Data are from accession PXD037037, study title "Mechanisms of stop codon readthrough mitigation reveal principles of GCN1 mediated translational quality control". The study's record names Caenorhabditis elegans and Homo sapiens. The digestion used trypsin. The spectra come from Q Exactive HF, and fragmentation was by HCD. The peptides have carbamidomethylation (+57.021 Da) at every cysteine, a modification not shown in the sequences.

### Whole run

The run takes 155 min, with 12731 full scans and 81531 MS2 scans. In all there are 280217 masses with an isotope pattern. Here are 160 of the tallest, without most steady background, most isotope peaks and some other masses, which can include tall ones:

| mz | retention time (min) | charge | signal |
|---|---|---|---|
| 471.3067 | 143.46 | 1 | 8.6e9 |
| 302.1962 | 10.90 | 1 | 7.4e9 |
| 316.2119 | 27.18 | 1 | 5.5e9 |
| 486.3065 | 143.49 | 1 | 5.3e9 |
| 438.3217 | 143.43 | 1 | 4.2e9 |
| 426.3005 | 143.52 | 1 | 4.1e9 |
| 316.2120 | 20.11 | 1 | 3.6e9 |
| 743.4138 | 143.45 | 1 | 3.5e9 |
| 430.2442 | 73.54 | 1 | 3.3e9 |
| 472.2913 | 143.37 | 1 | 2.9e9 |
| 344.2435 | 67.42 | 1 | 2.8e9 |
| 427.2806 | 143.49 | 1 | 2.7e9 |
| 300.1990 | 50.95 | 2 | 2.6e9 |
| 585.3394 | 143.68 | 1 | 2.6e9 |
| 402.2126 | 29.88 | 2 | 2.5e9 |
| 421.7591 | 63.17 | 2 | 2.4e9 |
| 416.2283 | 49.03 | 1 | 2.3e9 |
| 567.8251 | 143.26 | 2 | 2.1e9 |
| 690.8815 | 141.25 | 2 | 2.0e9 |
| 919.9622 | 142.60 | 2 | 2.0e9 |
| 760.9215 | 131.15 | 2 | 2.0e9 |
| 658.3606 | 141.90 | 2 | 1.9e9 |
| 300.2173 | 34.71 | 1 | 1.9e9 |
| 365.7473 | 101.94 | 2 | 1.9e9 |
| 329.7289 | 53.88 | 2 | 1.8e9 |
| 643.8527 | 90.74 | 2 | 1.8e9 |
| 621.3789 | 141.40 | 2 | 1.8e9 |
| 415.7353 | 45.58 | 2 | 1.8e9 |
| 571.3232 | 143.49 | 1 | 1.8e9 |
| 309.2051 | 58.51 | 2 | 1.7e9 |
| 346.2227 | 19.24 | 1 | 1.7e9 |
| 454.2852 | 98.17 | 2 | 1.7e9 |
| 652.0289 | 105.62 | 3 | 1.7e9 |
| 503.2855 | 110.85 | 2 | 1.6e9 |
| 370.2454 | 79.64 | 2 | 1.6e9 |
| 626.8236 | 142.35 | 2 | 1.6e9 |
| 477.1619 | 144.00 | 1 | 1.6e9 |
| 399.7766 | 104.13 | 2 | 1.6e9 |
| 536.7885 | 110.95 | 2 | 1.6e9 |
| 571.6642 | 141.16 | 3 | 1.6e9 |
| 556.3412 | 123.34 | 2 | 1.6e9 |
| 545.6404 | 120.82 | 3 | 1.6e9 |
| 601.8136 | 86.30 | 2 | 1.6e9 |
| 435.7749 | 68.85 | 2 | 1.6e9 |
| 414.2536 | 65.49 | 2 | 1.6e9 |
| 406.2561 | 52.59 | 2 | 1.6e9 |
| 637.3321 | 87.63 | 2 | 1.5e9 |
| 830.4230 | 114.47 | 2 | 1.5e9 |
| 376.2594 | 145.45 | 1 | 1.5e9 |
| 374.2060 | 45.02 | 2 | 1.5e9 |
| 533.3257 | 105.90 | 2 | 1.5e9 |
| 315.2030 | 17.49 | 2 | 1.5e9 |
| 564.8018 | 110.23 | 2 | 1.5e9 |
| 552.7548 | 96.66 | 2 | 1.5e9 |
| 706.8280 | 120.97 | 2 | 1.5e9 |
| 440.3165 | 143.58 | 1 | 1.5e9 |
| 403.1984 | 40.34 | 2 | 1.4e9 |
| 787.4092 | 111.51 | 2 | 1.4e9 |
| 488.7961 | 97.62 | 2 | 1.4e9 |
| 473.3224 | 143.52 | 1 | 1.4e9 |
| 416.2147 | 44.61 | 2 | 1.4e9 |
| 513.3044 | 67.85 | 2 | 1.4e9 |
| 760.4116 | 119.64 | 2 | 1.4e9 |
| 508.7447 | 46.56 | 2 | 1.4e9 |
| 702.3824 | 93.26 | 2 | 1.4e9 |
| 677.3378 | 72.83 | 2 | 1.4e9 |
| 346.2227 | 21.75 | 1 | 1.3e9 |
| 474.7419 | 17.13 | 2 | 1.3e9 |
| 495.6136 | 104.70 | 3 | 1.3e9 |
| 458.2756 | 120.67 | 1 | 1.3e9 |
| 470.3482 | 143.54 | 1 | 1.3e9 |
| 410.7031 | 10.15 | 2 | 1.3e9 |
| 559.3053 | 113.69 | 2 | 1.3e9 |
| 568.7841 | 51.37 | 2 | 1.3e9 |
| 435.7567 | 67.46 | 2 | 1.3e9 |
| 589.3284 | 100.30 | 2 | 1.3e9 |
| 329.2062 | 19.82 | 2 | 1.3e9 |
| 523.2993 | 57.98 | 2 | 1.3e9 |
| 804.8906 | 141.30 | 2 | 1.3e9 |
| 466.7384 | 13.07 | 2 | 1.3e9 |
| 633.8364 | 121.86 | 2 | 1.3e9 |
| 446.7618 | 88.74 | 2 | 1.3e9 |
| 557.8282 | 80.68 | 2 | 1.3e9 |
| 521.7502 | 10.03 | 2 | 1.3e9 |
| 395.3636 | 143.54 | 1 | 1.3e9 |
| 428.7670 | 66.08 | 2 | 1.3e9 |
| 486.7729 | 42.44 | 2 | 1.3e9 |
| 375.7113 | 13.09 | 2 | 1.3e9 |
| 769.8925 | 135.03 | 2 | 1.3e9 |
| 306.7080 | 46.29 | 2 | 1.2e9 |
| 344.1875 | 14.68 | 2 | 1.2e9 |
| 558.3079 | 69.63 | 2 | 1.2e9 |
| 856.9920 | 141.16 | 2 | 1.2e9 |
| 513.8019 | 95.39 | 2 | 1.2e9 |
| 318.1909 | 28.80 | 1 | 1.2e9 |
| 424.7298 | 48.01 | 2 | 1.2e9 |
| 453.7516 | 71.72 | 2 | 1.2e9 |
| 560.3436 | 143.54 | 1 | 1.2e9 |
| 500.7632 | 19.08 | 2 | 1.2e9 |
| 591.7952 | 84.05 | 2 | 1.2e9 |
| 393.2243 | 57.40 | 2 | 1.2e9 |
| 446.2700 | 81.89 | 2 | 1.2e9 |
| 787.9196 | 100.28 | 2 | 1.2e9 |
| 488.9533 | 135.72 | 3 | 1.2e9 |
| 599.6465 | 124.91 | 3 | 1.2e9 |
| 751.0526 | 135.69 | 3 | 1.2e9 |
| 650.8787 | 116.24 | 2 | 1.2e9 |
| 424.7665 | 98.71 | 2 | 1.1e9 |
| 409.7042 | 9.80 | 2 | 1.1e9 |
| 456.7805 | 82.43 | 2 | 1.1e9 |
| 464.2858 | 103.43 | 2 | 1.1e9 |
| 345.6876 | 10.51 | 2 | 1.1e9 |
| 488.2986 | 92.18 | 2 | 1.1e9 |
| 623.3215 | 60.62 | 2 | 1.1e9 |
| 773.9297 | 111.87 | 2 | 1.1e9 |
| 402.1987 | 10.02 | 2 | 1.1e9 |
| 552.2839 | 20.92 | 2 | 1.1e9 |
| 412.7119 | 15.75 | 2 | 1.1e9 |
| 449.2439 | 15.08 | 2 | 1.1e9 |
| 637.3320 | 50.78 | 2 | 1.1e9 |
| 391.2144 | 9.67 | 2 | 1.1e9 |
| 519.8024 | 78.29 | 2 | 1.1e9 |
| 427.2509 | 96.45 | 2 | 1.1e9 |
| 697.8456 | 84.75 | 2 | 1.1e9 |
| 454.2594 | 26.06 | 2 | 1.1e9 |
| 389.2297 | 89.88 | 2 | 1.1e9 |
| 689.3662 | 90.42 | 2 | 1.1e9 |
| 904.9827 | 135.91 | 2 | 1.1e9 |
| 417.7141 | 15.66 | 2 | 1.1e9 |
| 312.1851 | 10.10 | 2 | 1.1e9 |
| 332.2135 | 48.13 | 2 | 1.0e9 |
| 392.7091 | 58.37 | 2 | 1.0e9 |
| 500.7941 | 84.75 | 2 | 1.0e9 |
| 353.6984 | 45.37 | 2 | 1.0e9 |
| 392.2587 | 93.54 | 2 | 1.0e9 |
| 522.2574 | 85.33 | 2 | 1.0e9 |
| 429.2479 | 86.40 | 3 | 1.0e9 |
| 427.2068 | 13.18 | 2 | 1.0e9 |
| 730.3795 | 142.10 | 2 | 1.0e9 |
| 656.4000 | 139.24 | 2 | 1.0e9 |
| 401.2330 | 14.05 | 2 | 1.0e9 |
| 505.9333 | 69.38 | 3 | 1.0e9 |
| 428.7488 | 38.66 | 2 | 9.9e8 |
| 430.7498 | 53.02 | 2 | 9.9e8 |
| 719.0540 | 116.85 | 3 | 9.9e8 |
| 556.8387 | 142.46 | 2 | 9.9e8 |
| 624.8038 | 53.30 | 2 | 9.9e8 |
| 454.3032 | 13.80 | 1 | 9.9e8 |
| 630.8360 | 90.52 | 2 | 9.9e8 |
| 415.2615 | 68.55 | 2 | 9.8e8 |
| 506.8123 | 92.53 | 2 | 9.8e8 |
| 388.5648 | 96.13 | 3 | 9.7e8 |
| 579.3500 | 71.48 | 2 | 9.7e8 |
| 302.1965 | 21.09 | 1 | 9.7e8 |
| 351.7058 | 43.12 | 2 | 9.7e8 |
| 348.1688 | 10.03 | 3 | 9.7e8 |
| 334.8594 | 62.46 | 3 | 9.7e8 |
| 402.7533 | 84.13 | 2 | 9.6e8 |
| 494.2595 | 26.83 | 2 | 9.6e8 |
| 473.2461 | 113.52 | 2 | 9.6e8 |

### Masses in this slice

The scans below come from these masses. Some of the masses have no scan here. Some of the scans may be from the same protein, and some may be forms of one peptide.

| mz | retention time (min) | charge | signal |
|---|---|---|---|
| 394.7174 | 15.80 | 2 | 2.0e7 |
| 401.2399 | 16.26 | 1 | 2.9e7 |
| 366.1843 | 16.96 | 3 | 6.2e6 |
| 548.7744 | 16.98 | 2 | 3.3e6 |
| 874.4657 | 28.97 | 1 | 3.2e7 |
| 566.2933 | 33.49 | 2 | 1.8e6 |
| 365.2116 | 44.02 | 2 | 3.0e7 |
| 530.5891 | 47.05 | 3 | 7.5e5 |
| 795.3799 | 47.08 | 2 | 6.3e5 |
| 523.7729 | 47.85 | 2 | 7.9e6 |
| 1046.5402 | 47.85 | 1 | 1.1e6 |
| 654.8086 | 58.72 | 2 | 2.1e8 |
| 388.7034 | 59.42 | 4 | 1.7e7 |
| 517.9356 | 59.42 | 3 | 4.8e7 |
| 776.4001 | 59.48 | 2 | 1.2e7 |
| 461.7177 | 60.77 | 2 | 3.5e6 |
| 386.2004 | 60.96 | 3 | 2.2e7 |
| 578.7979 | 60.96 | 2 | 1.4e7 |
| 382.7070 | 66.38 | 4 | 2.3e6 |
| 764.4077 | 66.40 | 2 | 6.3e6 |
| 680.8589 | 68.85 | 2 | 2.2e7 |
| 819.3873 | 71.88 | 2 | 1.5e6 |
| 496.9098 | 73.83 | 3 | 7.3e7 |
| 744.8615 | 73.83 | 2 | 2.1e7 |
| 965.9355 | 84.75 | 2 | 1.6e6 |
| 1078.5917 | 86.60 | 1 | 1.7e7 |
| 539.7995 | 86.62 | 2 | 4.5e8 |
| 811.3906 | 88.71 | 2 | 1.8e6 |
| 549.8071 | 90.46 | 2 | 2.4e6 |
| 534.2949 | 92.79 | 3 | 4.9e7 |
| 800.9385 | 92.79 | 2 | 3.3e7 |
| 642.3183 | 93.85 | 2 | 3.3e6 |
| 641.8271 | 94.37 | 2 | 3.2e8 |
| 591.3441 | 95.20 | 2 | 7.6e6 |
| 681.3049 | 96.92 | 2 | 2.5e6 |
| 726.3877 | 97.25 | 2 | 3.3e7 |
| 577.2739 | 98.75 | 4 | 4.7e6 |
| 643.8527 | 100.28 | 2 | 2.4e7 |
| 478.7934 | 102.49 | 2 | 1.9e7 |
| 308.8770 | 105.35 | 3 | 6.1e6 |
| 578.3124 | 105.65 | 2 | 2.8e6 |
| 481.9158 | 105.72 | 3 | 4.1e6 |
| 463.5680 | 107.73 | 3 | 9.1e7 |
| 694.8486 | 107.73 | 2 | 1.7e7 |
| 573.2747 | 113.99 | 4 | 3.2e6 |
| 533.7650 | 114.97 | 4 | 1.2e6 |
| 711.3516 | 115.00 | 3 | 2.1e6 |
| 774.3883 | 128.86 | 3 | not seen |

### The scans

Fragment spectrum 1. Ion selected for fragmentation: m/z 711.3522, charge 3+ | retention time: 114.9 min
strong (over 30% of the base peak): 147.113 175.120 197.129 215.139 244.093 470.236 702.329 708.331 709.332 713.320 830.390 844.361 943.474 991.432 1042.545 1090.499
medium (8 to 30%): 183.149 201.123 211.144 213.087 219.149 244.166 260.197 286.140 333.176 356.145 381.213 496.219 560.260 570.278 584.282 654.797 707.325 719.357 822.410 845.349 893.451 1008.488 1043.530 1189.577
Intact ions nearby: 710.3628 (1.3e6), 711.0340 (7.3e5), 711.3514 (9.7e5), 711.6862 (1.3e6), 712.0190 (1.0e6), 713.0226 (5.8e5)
Hits: {"KIDTEDQLVVFMENHGEK": "almost certain"}
Explained peaks:
147.113,y1
333.176,y3
470.236,y4
584.282,y5
713.320,y6
844.361,y7
991.432,y8
496.219,y8++
1090.499,y9
1189.577,y10
702.329,b6
830.390,b7
943.474,b8
1042.545,b9
570.278,b5-NH3
244.093,internal-DQ

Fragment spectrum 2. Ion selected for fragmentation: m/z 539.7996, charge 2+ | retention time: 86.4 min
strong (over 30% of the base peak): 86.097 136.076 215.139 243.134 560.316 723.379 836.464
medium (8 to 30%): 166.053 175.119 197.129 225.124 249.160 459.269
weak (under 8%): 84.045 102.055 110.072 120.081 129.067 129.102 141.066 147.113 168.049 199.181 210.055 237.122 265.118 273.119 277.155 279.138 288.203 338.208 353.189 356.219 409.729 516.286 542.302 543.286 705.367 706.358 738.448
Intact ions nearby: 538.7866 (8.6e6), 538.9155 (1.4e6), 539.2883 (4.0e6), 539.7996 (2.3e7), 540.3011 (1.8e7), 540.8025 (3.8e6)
Hits: {"ELLYTGNLR": "almost certain"}
Explained peaks:
175.119,y1
288.203,y2
459.269,y4
560.316,y5
723.379,y6
836.464,y7
243.134,b2
356.219,b3
542.302,y5-H2O
543.286,y5-NH3
705.367,y6-H2O
706.358,y6-NH3
353.189,y6-H2O++
409.729,y7-H2O++
225.124,b2-H2O
338.208,b3-H2O
102.055,a1
215.139,a2
237.122,internal-YT-CO
249.160,internal-LY-CO
265.118,internal-YT
273.119,internal-TGN
277.155,internal-LY
84.045,E-H2O immonium
86.097,L/I immonium
136.076,Y immonium

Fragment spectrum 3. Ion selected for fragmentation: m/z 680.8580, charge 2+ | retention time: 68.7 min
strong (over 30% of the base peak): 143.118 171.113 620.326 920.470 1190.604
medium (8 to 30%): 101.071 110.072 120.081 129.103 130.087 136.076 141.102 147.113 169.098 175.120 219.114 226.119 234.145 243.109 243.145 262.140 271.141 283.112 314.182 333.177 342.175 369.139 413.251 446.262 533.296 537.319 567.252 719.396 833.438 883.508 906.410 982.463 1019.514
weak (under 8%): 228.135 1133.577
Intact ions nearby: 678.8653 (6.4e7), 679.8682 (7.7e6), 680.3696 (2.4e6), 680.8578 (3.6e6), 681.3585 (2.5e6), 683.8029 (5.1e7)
Hits: {"AVGGGVSNVSSLADK": "almost certain"}
Explained peaks:
147.113,y1
262.140,y2
333.177,y3
446.262,y4
533.296,y5
620.326,y6
719.396,y7
833.438,y8
920.470,y9
1133.577,y12
1190.604,y13
171.113,b2
228.135,b3
342.175,b5
129.103,y1-H2O
130.087,y1-NH3
143.118,a2
314.182,a5
271.141,internal-VGGG

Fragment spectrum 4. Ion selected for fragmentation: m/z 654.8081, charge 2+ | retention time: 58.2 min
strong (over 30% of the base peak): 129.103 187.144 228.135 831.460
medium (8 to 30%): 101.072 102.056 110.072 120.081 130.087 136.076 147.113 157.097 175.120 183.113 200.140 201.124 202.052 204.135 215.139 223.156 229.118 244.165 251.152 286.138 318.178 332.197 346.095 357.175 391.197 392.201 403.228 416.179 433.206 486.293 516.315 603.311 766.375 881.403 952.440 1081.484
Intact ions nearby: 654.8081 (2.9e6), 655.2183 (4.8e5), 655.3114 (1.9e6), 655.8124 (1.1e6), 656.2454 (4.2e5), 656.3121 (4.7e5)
Hits: unknown

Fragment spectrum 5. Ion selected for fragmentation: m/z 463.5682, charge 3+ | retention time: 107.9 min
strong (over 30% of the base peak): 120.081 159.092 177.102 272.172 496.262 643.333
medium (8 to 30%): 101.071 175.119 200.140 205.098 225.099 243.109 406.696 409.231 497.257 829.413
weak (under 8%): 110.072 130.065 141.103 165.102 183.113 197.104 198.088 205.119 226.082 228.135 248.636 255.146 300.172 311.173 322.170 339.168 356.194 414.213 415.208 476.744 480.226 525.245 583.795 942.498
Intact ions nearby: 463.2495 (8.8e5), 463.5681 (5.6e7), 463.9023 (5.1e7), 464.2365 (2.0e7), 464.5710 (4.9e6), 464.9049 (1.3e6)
Hits: {"GFQNLWFSHPR": "almost certain"}
Explained peaks:
175.119,y1
272.172,y2
409.231,y3
205.119,y3++
496.262,y4
248.636,y4++
643.333,y5
322.170,y5++
829.413,y6
415.208,y6++
942.498,y7
205.098,b2
255.146,y2-NH3
406.696,y6-NH3++
583.795,y9-H2O++
177.102,a2
197.104,internal-SH-CO
200.140,internal-NL-CO
225.099,internal-SH
228.135,internal-NL
243.109,internal-QN
300.172,internal-LW
356.194,internal-QNL
414.213,internal-NLW
101.071,Q immonium
110.072,H immonium
120.081,F immonium
159.092,W immonium

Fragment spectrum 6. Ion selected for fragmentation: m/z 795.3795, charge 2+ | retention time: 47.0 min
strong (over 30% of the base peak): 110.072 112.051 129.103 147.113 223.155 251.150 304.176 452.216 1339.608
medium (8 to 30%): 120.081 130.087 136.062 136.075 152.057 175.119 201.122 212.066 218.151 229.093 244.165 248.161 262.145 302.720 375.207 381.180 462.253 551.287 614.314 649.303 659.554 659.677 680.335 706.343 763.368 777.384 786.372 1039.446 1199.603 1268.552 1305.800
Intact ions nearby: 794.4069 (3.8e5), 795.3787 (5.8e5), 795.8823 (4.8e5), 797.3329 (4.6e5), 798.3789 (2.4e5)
Hits: {"HLASAATEEEVAM[Dioxidation]AK": "highly likely"}
Explained peaks:
147.113,y1
218.151,y2
381.180,y3
452.216,y4
680.335,y6
1039.446,y9
1268.552,y12
1339.608,y13
251.150,b2
551.287,b6
129.103,y1-H2O
130.087,y1-NH3
201.122,y2-NH3
304.176,b3-H2O
462.253,b5-H2O
763.368,b8-H2O
223.155,a2
786.372,prec-H2O++
110.072,H immonium

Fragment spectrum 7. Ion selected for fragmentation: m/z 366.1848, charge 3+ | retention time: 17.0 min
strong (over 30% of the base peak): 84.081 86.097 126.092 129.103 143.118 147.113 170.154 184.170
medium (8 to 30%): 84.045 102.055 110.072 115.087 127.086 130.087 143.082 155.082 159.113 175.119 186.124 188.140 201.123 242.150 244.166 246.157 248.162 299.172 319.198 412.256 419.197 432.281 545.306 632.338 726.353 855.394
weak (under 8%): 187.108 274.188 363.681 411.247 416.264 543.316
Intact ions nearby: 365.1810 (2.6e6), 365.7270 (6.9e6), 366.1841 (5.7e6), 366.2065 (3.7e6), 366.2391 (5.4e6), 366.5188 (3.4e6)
Hits: {"AAVEGEEHVR": "almost certain"}
Explained peaks:
175.119,y1
274.188,y2
411.247,y3
726.353,y6
363.681,y6++
855.394,y7
143.082,b2
242.150,b3
419.197,y7-H2O++
115.087,a2
84.045,E-H2O immonium
102.055,E immonium
110.072,H immonium

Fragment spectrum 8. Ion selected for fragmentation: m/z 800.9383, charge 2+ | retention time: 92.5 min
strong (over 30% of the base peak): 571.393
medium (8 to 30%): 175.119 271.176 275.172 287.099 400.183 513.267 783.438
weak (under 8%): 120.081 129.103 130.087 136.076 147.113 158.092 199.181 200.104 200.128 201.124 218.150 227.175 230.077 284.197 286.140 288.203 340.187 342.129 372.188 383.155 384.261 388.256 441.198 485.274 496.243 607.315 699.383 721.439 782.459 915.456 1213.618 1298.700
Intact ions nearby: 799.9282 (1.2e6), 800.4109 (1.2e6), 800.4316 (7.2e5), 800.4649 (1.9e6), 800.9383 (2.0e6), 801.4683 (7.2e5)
Hits: {"RASAALESELNAIGAK": "highly likely"}
Explained peaks:
147.113,y1
218.150,y2
275.172,y3
388.256,y4
699.383,b7
915.456,b9
1213.618,b12
607.315,b12++
129.103,y1-H2O
130.087,y1-NH3
201.124,y2-NH3

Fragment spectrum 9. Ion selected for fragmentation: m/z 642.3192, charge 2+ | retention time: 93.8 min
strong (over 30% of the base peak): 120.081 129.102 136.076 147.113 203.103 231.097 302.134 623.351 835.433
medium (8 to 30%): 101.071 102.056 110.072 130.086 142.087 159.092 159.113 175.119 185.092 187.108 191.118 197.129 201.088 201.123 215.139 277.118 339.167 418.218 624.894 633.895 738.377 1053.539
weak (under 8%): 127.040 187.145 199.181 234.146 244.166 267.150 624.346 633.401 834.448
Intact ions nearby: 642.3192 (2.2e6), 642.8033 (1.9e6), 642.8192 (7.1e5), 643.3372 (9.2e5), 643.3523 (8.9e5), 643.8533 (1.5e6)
Hits: {"TEAFPN[Deamidated]YALTR": "almost certain"}
Explained peaks:
175.119,y1
623.351,y5
738.377,y6
835.433,y7
418.218,y7++
1053.539,y9
231.097,b2
302.134,b3
203.103,a2
187.145,internal-LT-CO
197.129,internal-LT-H2O
201.088,internal-EA
215.139,internal-LT
102.056,E immonium
120.081,F immonium
136.076,Y immonium

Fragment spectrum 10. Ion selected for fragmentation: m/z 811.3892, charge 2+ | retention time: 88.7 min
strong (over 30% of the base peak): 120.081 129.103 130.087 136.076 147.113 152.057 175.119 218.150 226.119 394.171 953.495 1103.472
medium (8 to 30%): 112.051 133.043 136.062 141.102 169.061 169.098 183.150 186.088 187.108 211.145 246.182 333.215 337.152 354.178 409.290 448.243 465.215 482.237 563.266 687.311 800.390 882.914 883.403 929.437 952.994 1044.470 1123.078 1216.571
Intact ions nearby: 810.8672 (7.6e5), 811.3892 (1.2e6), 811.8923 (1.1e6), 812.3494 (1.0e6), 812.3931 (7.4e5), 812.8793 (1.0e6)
Hits: {"[Acetyl]-SMNRQEISDLCVK": "highly likely"}
Explained peaks:
147.113,y1
246.182,y2
482.237,y8++
1103.472,b9
1216.571,b10
129.103,y1-H2O
130.087,y1-NH3
883.403,b7-H2O
133.043,C(cam) immonium

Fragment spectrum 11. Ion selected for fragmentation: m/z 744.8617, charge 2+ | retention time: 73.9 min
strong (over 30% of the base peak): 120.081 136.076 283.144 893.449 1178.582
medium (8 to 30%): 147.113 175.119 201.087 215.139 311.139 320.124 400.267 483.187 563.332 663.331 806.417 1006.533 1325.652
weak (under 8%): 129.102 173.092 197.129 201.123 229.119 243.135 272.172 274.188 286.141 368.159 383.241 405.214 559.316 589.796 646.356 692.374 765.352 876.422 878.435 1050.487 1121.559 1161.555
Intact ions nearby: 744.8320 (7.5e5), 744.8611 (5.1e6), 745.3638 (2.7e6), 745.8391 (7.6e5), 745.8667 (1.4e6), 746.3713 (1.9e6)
Hits: {"YFGDLSNEYPRK": "almost certain"}
Explained peaks:
147.113,y1
400.267,y3
563.332,y4
692.374,y5
806.417,y6
893.449,y7
1006.533,y8
1121.559,y9
1178.582,y10
589.796,y10++
1325.652,y11
663.331,y11++
311.139,b2
368.159,b3
483.187,b4
129.102,y1-H2O
383.241,y3-NH3
876.422,y7-NH3
1161.555,y10-NH3
283.144,a2
201.123,internal-LS
229.119,internal-DL
286.141,internal-GDL
320.124,internal-FGD
120.081,F immonium
136.076,Y immonium

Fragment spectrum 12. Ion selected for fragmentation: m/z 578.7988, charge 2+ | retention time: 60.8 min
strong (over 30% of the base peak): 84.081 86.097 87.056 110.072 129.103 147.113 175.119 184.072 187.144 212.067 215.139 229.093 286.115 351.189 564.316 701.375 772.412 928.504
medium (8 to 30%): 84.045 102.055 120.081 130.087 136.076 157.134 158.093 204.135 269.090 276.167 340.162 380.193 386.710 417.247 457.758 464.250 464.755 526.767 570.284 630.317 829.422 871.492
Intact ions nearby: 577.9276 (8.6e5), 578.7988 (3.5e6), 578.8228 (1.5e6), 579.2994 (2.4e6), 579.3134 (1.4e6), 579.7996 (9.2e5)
Hits: {"NNGVAHFLER": "almost certain"}
Explained peaks:
175.119,y1
417.247,y3
564.316,y4
701.375,y5
351.189,y5++
772.412,y6
386.710,y6++
928.504,y8
464.755,y8++
229.093,b2
286.115,b3
158.093,y1-NH3
212.067,b2-NH3
269.090,b3-NH3
87.056,a1
570.284,prec-NH3++
84.045,E-H2O immonium
86.097,L/I immonium
102.055,E immonium
110.072,H immonium
120.081,F immonium

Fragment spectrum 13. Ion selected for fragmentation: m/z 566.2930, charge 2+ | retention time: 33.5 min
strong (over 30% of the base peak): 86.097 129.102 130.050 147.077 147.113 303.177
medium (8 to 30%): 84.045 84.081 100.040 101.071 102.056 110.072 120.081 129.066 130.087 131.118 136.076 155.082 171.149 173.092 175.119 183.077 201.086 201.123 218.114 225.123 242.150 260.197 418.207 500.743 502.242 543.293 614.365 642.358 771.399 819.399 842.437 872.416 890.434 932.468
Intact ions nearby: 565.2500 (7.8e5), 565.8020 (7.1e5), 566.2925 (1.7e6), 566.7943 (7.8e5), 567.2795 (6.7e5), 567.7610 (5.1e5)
Hits: {"IQASNSLN[Deamidated]AGR": "almost certain"}
Explained peaks:
175.119,y1
303.177,y3
418.207,y4
819.399,y8
890.434,y9
242.150,b2
872.416,y9-H2O
500.743,y10-H2O++
225.123,b2-NH3
84.045,Q-NH3 immonium
86.097,L/I immonium
101.071,Q immonium

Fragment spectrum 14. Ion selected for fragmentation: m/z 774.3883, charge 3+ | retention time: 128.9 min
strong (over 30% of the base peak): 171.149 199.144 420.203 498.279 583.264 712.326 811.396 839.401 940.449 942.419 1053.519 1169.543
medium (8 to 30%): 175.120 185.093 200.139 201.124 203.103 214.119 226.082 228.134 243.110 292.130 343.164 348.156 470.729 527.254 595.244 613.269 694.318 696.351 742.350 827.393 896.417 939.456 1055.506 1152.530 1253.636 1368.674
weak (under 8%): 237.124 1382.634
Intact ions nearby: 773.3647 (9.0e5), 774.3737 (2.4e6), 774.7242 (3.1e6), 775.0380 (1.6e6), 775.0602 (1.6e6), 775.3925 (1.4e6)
Hits: {"VVTTYQNFDSLLTPEDHVSR": "highly likely"}
Explained peaks:
175.120,y1
498.279,y4
742.350,y6
839.401,y7
420.203,y7++
940.449,y8
470.729,y8++
1053.519,y9
1253.636,y11
1368.674,y12
199.144,b2
171.149,a2
185.093,internal-TT-H2O
201.124,internal-VT
203.103,internal-TT
243.110,internal-QN
292.130,internal-YQ

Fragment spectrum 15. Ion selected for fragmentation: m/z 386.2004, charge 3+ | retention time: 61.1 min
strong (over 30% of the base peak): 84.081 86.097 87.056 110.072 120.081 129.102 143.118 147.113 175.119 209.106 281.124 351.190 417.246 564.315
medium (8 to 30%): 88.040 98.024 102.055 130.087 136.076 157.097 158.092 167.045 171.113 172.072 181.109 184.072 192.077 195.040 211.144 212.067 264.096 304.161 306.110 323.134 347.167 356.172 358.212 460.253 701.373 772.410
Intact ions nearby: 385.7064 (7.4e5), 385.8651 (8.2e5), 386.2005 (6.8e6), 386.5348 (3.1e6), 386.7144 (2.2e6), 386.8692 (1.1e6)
Same neutral mass as scan 12, at another charge and at about the same time. The peaks in common include scan 12's y1, y3, y4, y5, y5++ and y6.
Hits: {"NNGVAHFLER": "almost certain"}
Explained peaks:
175.119,y1
304.161,y2
417.246,y3
564.315,y4
701.373,y5
351.190,y5++
772.410,y6
158.092,y1-NH3
212.067,b2-NH3
87.056,a1
129.102,internal-GV-CO
143.118,internal-VA-CO
157.097,internal-GV
171.113,internal-VA
172.072,internal-NG
356.172,internal-AHF
86.097,L/I immonium
102.055,E immonium
110.072,H immonium
120.081,F immonium

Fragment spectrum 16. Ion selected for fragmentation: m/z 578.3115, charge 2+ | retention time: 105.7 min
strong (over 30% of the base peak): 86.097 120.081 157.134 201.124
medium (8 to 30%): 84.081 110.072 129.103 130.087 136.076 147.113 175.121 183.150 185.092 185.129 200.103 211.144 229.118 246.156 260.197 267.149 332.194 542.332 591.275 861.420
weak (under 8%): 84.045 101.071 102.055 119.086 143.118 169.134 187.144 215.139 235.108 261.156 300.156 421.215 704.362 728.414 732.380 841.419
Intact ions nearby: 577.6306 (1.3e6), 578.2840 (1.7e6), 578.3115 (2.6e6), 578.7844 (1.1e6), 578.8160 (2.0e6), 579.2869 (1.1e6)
Hits: {"DLAQWPIANK": "almost certain"}
Explained peaks:
147.113,y1
261.156,y2
332.194,y3
542.332,y5
728.414,y6
229.118,b2
300.156,b3
129.103,y1-H2O
130.087,y1-NH3
201.124,a2
84.045,Q-NH3 immonium
84.081,K-NH3 immonium
86.097,L/I immonium
101.071,Q immonium

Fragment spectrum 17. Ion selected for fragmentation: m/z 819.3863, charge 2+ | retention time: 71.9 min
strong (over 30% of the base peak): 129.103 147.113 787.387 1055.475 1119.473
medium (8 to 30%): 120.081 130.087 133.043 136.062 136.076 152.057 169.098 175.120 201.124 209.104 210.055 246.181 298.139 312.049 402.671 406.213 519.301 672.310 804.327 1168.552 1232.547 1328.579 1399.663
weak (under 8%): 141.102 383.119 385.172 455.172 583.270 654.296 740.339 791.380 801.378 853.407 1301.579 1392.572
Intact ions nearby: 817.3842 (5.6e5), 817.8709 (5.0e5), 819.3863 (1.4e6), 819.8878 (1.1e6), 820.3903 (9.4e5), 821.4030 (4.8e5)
Against scan 10, this peptide measures about 15.99 Da heavier. Shared peaks include scan 10's y1 and y2. Shifted by that mass: scan 10's b9 to 1119.473, b10 to 1232.547.
Hits: {"[Acetyl]-SM[Oxidation]NRQEISDLCVK": "highly likely"}
Explained peaks:
147.113,y1
246.181,y2
406.213,y3
519.301,y4
804.327,b6
402.671,b6++
1119.473,b9
1232.547,b10
1392.572,b11
129.103,y1-H2O
130.087,y1-NH3
1055.475,b9-CH4SO
1168.552,b10-CH4SO
787.387,prec-CH4SO++
133.043,C(cam) immonium

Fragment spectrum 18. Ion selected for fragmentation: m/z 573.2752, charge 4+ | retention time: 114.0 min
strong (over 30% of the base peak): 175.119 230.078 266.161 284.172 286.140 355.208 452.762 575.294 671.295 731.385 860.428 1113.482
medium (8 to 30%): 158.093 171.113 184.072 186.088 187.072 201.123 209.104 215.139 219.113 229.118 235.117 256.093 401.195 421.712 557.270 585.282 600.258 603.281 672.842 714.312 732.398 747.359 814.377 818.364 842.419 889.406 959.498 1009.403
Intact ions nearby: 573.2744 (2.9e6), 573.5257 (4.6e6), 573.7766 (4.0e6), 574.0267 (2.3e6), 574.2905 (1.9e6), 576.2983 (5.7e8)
Hits: {"NDNVPHMYAAFAVEGVGYAHK": "highly likely"}
Explained peaks:
284.172,y2
355.208,y3
575.294,y5
731.385,y7
860.428,y8
959.498,y9
230.078,b2
1113.482,b10
266.161,y2-H2O
842.419,y8-H2O
421.712,y8-H2O++
171.113,internal-AV
187.072,internal-EG
201.123,internal-VE-CO
209.104,internal-AH
219.113,internal-AF
229.118,internal-VE
286.140,internal-VEG
600.258,internal-PHMYA
671.295,internal-PHMYAA

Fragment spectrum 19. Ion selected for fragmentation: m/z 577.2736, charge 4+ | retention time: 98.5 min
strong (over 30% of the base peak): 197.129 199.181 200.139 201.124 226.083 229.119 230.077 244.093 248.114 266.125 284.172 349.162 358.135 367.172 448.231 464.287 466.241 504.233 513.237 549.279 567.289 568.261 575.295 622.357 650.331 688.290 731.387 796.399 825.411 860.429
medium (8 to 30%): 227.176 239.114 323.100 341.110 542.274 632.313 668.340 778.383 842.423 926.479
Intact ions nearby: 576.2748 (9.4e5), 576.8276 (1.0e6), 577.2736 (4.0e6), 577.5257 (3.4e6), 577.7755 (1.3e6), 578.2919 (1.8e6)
Relative to scan 18, this peptide measures about 15.99 Da heavier. The peaks in common include that scan's b2, y2, y5, y7 and y8.
Hits: {"NDNVPHM[Oxidation]YAAFAVEGVGYAHK": "highly likely"}
Explained peaks:
284.172,y2
575.295,y5
731.387,y7
860.429,y8
230.077,b2
842.423,y8-H2O

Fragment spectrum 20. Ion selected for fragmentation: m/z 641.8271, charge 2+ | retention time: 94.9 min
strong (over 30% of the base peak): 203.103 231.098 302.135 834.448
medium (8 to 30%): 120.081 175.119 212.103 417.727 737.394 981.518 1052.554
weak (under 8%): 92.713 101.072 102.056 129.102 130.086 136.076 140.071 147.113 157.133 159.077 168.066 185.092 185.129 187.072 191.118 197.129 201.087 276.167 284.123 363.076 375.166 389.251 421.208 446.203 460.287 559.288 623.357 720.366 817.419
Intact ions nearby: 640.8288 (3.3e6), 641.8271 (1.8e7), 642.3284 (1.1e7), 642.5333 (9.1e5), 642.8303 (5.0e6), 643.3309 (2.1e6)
Relative to scan 9, the neutral mass is about 0.98 Da lighter. Recurring here: that scan's b2, b3, y1 and y5. Moved by the same mass, divided by the ion's charge: that scan's y6 to 737.394, y7 to 834.448, y7++ to 417.727, y9 to 1052.554.
Hits: {"TEAFPNYALTR": "almost certain"}
Explained peaks:
175.119,y1
276.167,y2
389.251,y3
460.287,y4
623.357,y5
737.394,y6
834.448,y7
417.727,y7++
981.518,y8
1052.554,y9
231.098,b2
302.135,b3
720.366,y6-NH3
817.419,y7-NH3
284.123,b3-H2O
203.103,a2
157.133,internal-AL-CO
185.129,internal-AL
201.087,internal-EA
212.103,internal-PN
375.166,internal-PNY
446.203,internal-PNYA
559.288,internal-PNYAL
102.056,E immonium
120.081,F immonium
136.076,Y immonium

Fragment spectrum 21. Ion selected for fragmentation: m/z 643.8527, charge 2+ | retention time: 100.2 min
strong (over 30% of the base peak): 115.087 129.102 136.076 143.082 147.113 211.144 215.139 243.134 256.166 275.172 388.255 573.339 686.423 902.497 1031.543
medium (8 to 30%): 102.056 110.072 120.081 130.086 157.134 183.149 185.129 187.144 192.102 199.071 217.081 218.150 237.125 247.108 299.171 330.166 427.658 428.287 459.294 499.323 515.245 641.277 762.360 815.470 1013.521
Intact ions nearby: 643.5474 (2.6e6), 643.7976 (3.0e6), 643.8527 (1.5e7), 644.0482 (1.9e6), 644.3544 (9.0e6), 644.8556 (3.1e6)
Relative to scan 8, the neutral mass is about 314.17 Da lighter. The peaks in common include scan 8's y1, y2, y3 and y4.
Hits: {"AALESELNAIGAK": "almost certain"}
Explained peaks:
147.113,y1
218.150,y2
275.172,y3
388.255,y4
459.294,y5
573.339,y6
686.423,y7
815.470,y8
902.497,y9
1031.543,y10
143.082,b2
256.166,b3
129.102,y1-H2O
130.086,y1-NH3
1013.521,y10-H2O
115.087,a2
157.134,internal-AL-CO
185.129,internal-AL
199.071,internal-ES-H2O
215.139,internal-LE-CO
217.081,internal-ES
243.134,internal-LE
299.171,internal-LNA
330.166,internal-LES
102.056,E immonium

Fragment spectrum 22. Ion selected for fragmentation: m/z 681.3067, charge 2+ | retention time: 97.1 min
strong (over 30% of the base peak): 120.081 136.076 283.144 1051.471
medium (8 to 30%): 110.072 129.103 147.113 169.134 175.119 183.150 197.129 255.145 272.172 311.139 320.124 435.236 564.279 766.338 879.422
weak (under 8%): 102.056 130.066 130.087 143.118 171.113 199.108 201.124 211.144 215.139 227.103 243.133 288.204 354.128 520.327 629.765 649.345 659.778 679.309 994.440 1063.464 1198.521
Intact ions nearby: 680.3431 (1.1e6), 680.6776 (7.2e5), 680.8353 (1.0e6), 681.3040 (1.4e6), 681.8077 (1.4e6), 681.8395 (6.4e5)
Against scan 11, this peptide measures about 127.11 Da lighter. Recurring here: that scan's b2. Shifted by that mass: scan 11's y6 to 679.309 (y5 here), y7 to 766.338 (y6 here), y8 to 879.422 (y7 here), y9 to 994.440 (y8 here), y10 to 1051.471 (y9 here).
Hits: {"YFGDLSN[Deamidated]EYPR": "almost certain"}
Explained peaks:
175.119,y1
272.172,y2
435.236,y3
564.279,y4
679.309,y5
766.338,y6
879.422,y7
994.440,y8
1051.471,y9
311.139,b2
255.145,y2-NH3
283.144,a2
201.124,internal-LS
320.124,internal-FGD
102.056,E immonium
120.081,F immonium
136.076,Y immonium

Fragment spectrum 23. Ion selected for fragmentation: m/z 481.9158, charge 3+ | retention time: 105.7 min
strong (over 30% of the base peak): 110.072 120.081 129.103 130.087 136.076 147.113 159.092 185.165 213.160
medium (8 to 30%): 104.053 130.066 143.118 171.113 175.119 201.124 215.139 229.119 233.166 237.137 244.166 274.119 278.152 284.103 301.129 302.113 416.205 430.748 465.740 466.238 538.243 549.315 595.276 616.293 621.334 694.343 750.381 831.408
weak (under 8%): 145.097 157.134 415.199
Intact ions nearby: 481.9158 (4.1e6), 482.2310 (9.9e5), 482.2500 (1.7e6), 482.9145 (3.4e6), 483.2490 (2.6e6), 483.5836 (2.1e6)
Hits: {"VIDWVHVESTMK": "almost certain"}
Explained peaks:
147.113,y1
278.152,y2
466.238,y4
595.276,y5
694.343,y6
831.408,y7
416.205,y7++
465.740,y8++
616.293,y10++
213.160,b2
129.103,y1-H2O
130.087,y1-NH3
185.165,a2
201.124,internal-ID-CO
229.119,internal-ID
237.137,internal-VH
274.119,internal-DW-CO
302.113,internal-DW
415.199,internal-IDW
538.243,internal-DWVH
104.053,M immonium
110.072,H immonium
159.092,W immonium

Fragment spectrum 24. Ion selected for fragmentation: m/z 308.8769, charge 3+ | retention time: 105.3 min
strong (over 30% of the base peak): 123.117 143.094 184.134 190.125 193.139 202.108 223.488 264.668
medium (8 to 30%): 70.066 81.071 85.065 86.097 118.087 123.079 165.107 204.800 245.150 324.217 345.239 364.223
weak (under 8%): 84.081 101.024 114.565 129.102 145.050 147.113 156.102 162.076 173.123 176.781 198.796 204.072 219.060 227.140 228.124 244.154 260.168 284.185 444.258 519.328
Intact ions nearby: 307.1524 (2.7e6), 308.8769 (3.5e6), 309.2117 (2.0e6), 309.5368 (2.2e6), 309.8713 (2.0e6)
Hits: none found

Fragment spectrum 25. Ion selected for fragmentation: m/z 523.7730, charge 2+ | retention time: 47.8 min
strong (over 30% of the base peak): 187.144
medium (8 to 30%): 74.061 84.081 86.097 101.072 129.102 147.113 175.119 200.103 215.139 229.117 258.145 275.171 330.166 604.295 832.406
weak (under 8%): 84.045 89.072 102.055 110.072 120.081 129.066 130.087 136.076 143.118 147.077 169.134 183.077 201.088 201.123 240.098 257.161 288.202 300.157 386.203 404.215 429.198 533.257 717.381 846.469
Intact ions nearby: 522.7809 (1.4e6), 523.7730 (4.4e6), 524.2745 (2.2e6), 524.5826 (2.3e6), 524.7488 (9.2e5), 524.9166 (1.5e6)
Hits: {"TLDLAEEQK": "almost certain"}
Explained peaks:
147.113,y1
275.171,y2
404.215,y3
533.257,y4
604.295,y5
717.381,y6
832.406,y7
215.139,b2
330.166,b3
129.102,y1-H2O
130.087,y1-NH3
257.161,y2-H2O
258.145,y2-NH3
386.203,y3-H2O
74.061,a1
187.144,a2
183.077,internal-AE-H2O
201.088,internal-AE
201.123,internal-LD-CO
229.117,internal-LD
300.157,internal-DLA
429.198,internal-DLAE
84.045,E-H2O immonium
84.081,K-NH3 immonium
86.097,L/I immonium
101.072,Q immonium
102.055,E immonium

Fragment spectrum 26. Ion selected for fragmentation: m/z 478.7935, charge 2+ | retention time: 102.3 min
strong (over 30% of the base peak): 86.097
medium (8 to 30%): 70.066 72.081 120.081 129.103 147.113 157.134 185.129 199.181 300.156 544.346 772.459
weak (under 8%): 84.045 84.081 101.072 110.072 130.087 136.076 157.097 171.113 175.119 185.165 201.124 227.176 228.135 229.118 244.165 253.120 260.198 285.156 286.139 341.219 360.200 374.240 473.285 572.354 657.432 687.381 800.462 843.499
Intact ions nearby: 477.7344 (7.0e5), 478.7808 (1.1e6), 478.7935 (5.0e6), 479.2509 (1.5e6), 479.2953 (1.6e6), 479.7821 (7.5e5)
Hits: {"LADIGLNLK": "almost certain"}
Explained peaks:
147.113,y1
260.198,y2
374.240,y3
244.165,y4++
544.346,y5
657.432,y6
772.459,y7
843.499,y8
185.129,b2
300.156,b3
129.103,y1-H2O
130.087,y1-NH3
157.134,a2
171.113,internal-IG
201.124,internal-DI-CO
228.135,internal-LN
229.118,internal-DI
285.156,internal-GLN
286.139,internal-DIG
341.219,internal-LNL
84.081,K-NH3 immonium
86.097,L/I immonium

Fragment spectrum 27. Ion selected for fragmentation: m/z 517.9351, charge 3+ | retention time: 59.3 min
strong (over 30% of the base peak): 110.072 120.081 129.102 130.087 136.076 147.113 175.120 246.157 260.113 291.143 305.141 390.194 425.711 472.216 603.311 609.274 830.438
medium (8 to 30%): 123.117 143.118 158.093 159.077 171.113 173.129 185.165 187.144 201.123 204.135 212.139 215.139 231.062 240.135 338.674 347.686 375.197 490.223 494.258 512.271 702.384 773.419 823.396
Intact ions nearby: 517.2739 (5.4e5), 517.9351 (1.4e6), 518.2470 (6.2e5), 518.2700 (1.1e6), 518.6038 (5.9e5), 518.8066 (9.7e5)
Hits: {"AREDHIGAVLDEAR": "almost certain"}
Explained peaks:
175.120,y1
246.157,y2
375.197,y3
490.223,y4
603.311,y5
702.384,y6
773.419,y7
830.438,y8
494.258,y13+++
472.216,b4
609.274,b5
305.141,b5++
390.194,b7++
425.711,b8++
158.093,y1-NH3
143.118,internal-IG-CO
171.113,internal-IG
110.072,H immonium

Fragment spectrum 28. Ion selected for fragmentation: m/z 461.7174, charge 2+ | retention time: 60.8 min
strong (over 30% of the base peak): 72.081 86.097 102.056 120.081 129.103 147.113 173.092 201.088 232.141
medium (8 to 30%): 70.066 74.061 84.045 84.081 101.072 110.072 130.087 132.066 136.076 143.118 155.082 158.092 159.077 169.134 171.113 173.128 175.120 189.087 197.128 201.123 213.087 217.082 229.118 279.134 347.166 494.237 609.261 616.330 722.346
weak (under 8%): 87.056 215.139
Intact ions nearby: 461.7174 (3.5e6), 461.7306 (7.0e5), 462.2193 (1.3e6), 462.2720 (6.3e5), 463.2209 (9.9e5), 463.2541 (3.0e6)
Hits: {"AELDFDGR": "almost certain"}
Explained peaks:
175.120,y1
232.141,y2
347.166,y3
494.237,y4
609.261,y5
722.346,y6
201.088,b2
158.092,y1-NH3
173.092,a2
201.123,internal-LD-CO
229.118,internal-LD
84.045,E-H2O immonium
86.097,L/I immonium
102.056,E immonium
120.081,F immonium

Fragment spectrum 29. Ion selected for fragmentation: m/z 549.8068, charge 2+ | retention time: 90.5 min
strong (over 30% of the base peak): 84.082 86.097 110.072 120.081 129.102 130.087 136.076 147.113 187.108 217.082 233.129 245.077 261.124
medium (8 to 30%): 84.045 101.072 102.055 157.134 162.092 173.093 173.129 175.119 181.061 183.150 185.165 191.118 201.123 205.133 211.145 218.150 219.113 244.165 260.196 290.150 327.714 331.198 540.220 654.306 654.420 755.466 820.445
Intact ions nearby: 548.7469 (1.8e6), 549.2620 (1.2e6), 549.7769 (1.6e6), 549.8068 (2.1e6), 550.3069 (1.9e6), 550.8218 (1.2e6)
Hits: {"DEVTPLLSPK": "almost certain"}
Explained peaks:
147.113,y1
244.165,y2
331.198,y3
654.420,y6
327.714,y6++
755.466,y7
245.077,b2
129.102,y1-H2O
130.087,y1-NH3
217.082,a2
84.045,E-H2O immonium
84.082,K-NH3 immonium
86.097,L/I immonium
102.055,E immonium

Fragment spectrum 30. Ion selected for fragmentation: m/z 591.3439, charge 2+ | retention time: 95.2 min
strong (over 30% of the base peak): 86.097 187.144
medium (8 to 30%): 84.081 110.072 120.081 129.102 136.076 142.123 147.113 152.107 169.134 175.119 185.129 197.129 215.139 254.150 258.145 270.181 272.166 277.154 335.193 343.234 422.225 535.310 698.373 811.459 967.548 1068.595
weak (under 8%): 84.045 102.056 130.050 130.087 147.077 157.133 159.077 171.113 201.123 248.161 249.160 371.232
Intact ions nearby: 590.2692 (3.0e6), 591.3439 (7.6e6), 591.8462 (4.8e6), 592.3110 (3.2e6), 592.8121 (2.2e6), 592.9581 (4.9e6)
Hits: {"LTGVIYLSSTK": "almost certain"}
Explained peaks:
147.113,y1
248.161,y2
335.193,y3
422.225,y4
535.310,y5
698.373,y6
811.459,y7
967.548,y9
1068.595,y10
215.139,b2
371.232,b4
129.102,y1-H2O
130.087,y1-NH3
197.129,b2-H2O
254.150,b3-H2O
187.144,a2
343.234,a4
159.077,internal-TG
201.123,internal-LS
249.160,internal-IY-CO
258.145,internal-TGV
270.181,internal-GVI
277.154,internal-IY
84.081,K-NH3 immonium
86.097,L/I immonium
136.076,Y immonium

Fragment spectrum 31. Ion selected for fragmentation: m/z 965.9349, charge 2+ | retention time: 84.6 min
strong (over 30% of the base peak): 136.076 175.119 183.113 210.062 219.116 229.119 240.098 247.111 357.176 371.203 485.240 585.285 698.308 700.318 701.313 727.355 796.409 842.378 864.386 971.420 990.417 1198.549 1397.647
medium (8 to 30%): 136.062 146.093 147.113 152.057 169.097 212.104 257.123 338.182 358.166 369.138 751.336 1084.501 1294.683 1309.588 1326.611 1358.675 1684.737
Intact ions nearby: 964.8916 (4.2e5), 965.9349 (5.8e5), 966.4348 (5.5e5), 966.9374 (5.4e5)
Hits: {"M[Oxidation]VGTEAQNIEN[Deamidated]GNAFYR": "almost certain"}
Explained peaks:
175.119,y1
338.182,y2
727.355,y6
842.378,y7
971.420,y8
1084.501,y9
1198.549,y10
1326.611,y11
1397.647,y12
1684.737,y15
247.111,b2
1309.588,y11-NH3
183.113,b2-CH4SO
219.116,a2
357.176,internal-NIE
136.076,Y immonium

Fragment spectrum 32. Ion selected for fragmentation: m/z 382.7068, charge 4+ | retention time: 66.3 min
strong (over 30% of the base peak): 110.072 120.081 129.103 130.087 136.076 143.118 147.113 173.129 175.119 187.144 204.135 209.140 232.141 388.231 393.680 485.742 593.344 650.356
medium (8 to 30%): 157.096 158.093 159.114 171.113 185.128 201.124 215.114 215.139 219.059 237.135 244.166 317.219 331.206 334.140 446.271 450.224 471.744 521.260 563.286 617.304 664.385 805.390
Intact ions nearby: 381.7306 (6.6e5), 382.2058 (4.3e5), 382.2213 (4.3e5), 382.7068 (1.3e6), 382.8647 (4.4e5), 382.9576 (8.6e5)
Hits: {"HVYDRDLAAVGVGR": "almost certain"}
Explained peaks:
175.119,y1
232.141,y2
331.206,y3
388.231,y4
237.135,b2
393.680,b6++
450.224,b7++
485.742,b8++
521.260,b9++
158.093,y1-NH3
215.114,y2-NH3
209.140,a2
110.072,H immonium
136.076,Y immonium

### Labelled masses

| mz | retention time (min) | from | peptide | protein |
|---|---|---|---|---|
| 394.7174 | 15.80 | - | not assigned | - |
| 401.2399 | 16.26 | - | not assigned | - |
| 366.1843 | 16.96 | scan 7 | AAVEGEEHVR | acox-3 |
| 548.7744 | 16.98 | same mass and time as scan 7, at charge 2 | AAVEGEEHVR | acox-3 |
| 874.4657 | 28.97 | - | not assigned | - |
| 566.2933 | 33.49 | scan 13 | IQASNSLN[Deamidated]AGR | vha-8 |
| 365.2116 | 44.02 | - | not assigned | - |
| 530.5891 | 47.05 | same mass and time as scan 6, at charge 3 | HLASAATEEEVAM[Dioxidation]AK | ucr-1 |
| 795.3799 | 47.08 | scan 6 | HLASAATEEEVAM[Dioxidation]AK | ucr-1 |
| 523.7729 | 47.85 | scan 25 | TLDLAEEQK | lam-2 |
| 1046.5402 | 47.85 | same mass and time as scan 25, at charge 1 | TLDLAEEQK | lam-2 |
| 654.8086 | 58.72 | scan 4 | not assigned | - |
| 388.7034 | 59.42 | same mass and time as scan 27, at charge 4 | AREDHIGAVLDEAR | vha-8 |
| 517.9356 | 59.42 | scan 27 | AREDHIGAVLDEAR | vha-8 |
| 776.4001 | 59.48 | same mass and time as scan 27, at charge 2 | AREDHIGAVLDEAR | vha-8 |
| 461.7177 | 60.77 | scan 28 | AELDFDGR | slc-30a9 |
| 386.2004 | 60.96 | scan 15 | NNGVAHFLER | ucr-1 |
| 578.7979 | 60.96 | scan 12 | NNGVAHFLER | ucr-1 |
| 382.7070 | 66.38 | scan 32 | HVYDRDLAAVGVGR | ucr-1 |
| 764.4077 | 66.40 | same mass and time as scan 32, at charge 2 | HVYDRDLAAVGVGR | ucr-1 |
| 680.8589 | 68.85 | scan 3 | AVGGGVSNVSSLADK | ucr-1 |
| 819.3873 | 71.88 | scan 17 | [Acetyl]-SM[Oxidation]NRQEISDLCVK | glb-1 |
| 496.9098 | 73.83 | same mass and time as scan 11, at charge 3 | YFGDLSNEYPRK | ucr-1 |
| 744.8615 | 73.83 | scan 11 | YFGDLSNEYPRK | ucr-1 |
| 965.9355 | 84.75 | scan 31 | M[Oxidation]VGTEAQNIEN[Deamidated]GNAFYR | glb-1 |
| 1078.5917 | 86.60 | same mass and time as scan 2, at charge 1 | ELLYTGNLR | ucr-1 |
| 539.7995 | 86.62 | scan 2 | ELLYTGNLR | ucr-1 |
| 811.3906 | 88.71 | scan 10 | [Acetyl]-SMNRQEISDLCVK | glb-1 |
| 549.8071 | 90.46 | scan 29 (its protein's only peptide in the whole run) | DEVTPLLSPK | F55A11.4 (rests on one peptide) |
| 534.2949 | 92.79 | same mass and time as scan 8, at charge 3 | RASAALESELNAIGAK | ucr-1 |
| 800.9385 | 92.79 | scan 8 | RASAALESELNAIGAK | ucr-1 |
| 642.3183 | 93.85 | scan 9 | TEAFPN[Deamidated]YALTR | ucr-1 |
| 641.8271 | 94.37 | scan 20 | TEAFPNYALTR | ucr-1 |
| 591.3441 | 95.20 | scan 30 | LTGVIYLSSTK | dod-19 |
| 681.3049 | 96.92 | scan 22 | YFGDLSN[Deamidated]EYPR | ucr-1 |
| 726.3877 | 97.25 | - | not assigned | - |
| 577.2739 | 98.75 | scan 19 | NDNVPHM[Oxidation]YAAFAVEGVGYAHK | ucr-1 |
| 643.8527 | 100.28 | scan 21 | AALESELNAIGAK | ucr-1 |
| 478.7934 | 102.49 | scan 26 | LADIGLNLK | B0272.3 |
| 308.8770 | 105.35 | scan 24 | not assigned | - |
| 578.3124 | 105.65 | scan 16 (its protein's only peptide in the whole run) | DLAQWPIANK | ltah-1.2 (rests on one peptide) |
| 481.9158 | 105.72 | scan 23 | VIDWVHVESTMK | ntfc-1 |
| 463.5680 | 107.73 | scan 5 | GFQNLWFSHPR | rps-29 |
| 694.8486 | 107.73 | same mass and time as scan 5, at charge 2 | GFQNLWFSHPR | rps-29 |
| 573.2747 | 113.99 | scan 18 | NDNVPHMYAAFAVEGVGYAHK | ucr-1 |
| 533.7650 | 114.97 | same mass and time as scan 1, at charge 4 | KIDTEDQLVVFMENHGEK | slc-30a9 |
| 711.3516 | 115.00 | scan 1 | KIDTEDQLVVFMENHGEK | slc-30a9 |
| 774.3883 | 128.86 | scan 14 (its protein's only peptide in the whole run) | VVTTYQNFDSLLTPEDHVSR | fars-2 (rests on one peptide) |

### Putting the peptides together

- Scans 1 and 28: 2 peptides of Proton-coupled zinc antiporter SLC30A9, mitochondrial (slc-30a9, Q3V5J4). These scans cover residues 418-425 and 447-464 of its 495 residues.
- Scans 2, 3, 6, 8, 9, 11, 12, 15, 18, 19, 20, 21, 22 and 32: 11 peptides of Cytochrome b-c1 complex subunit 1, mitochondrial (ucr-1, P98080). These scans cover residues 76-85, 94-109, 223-249, 267-287, 369-383, 407-415 and 439-463 of its 471 residues.
- Scans 10, 17 and 31: 2 peptides of Globin-like protein (glb-1, P30627). These scans cover residues 2-14 and 20-36 of its 159 residues.
- Scans 13 and 27: 2 peptides of V-type proton ATPase subunit E (vha-8, Q95X44). These scans cover residues 70-80 and 86-99 of its 226 residues.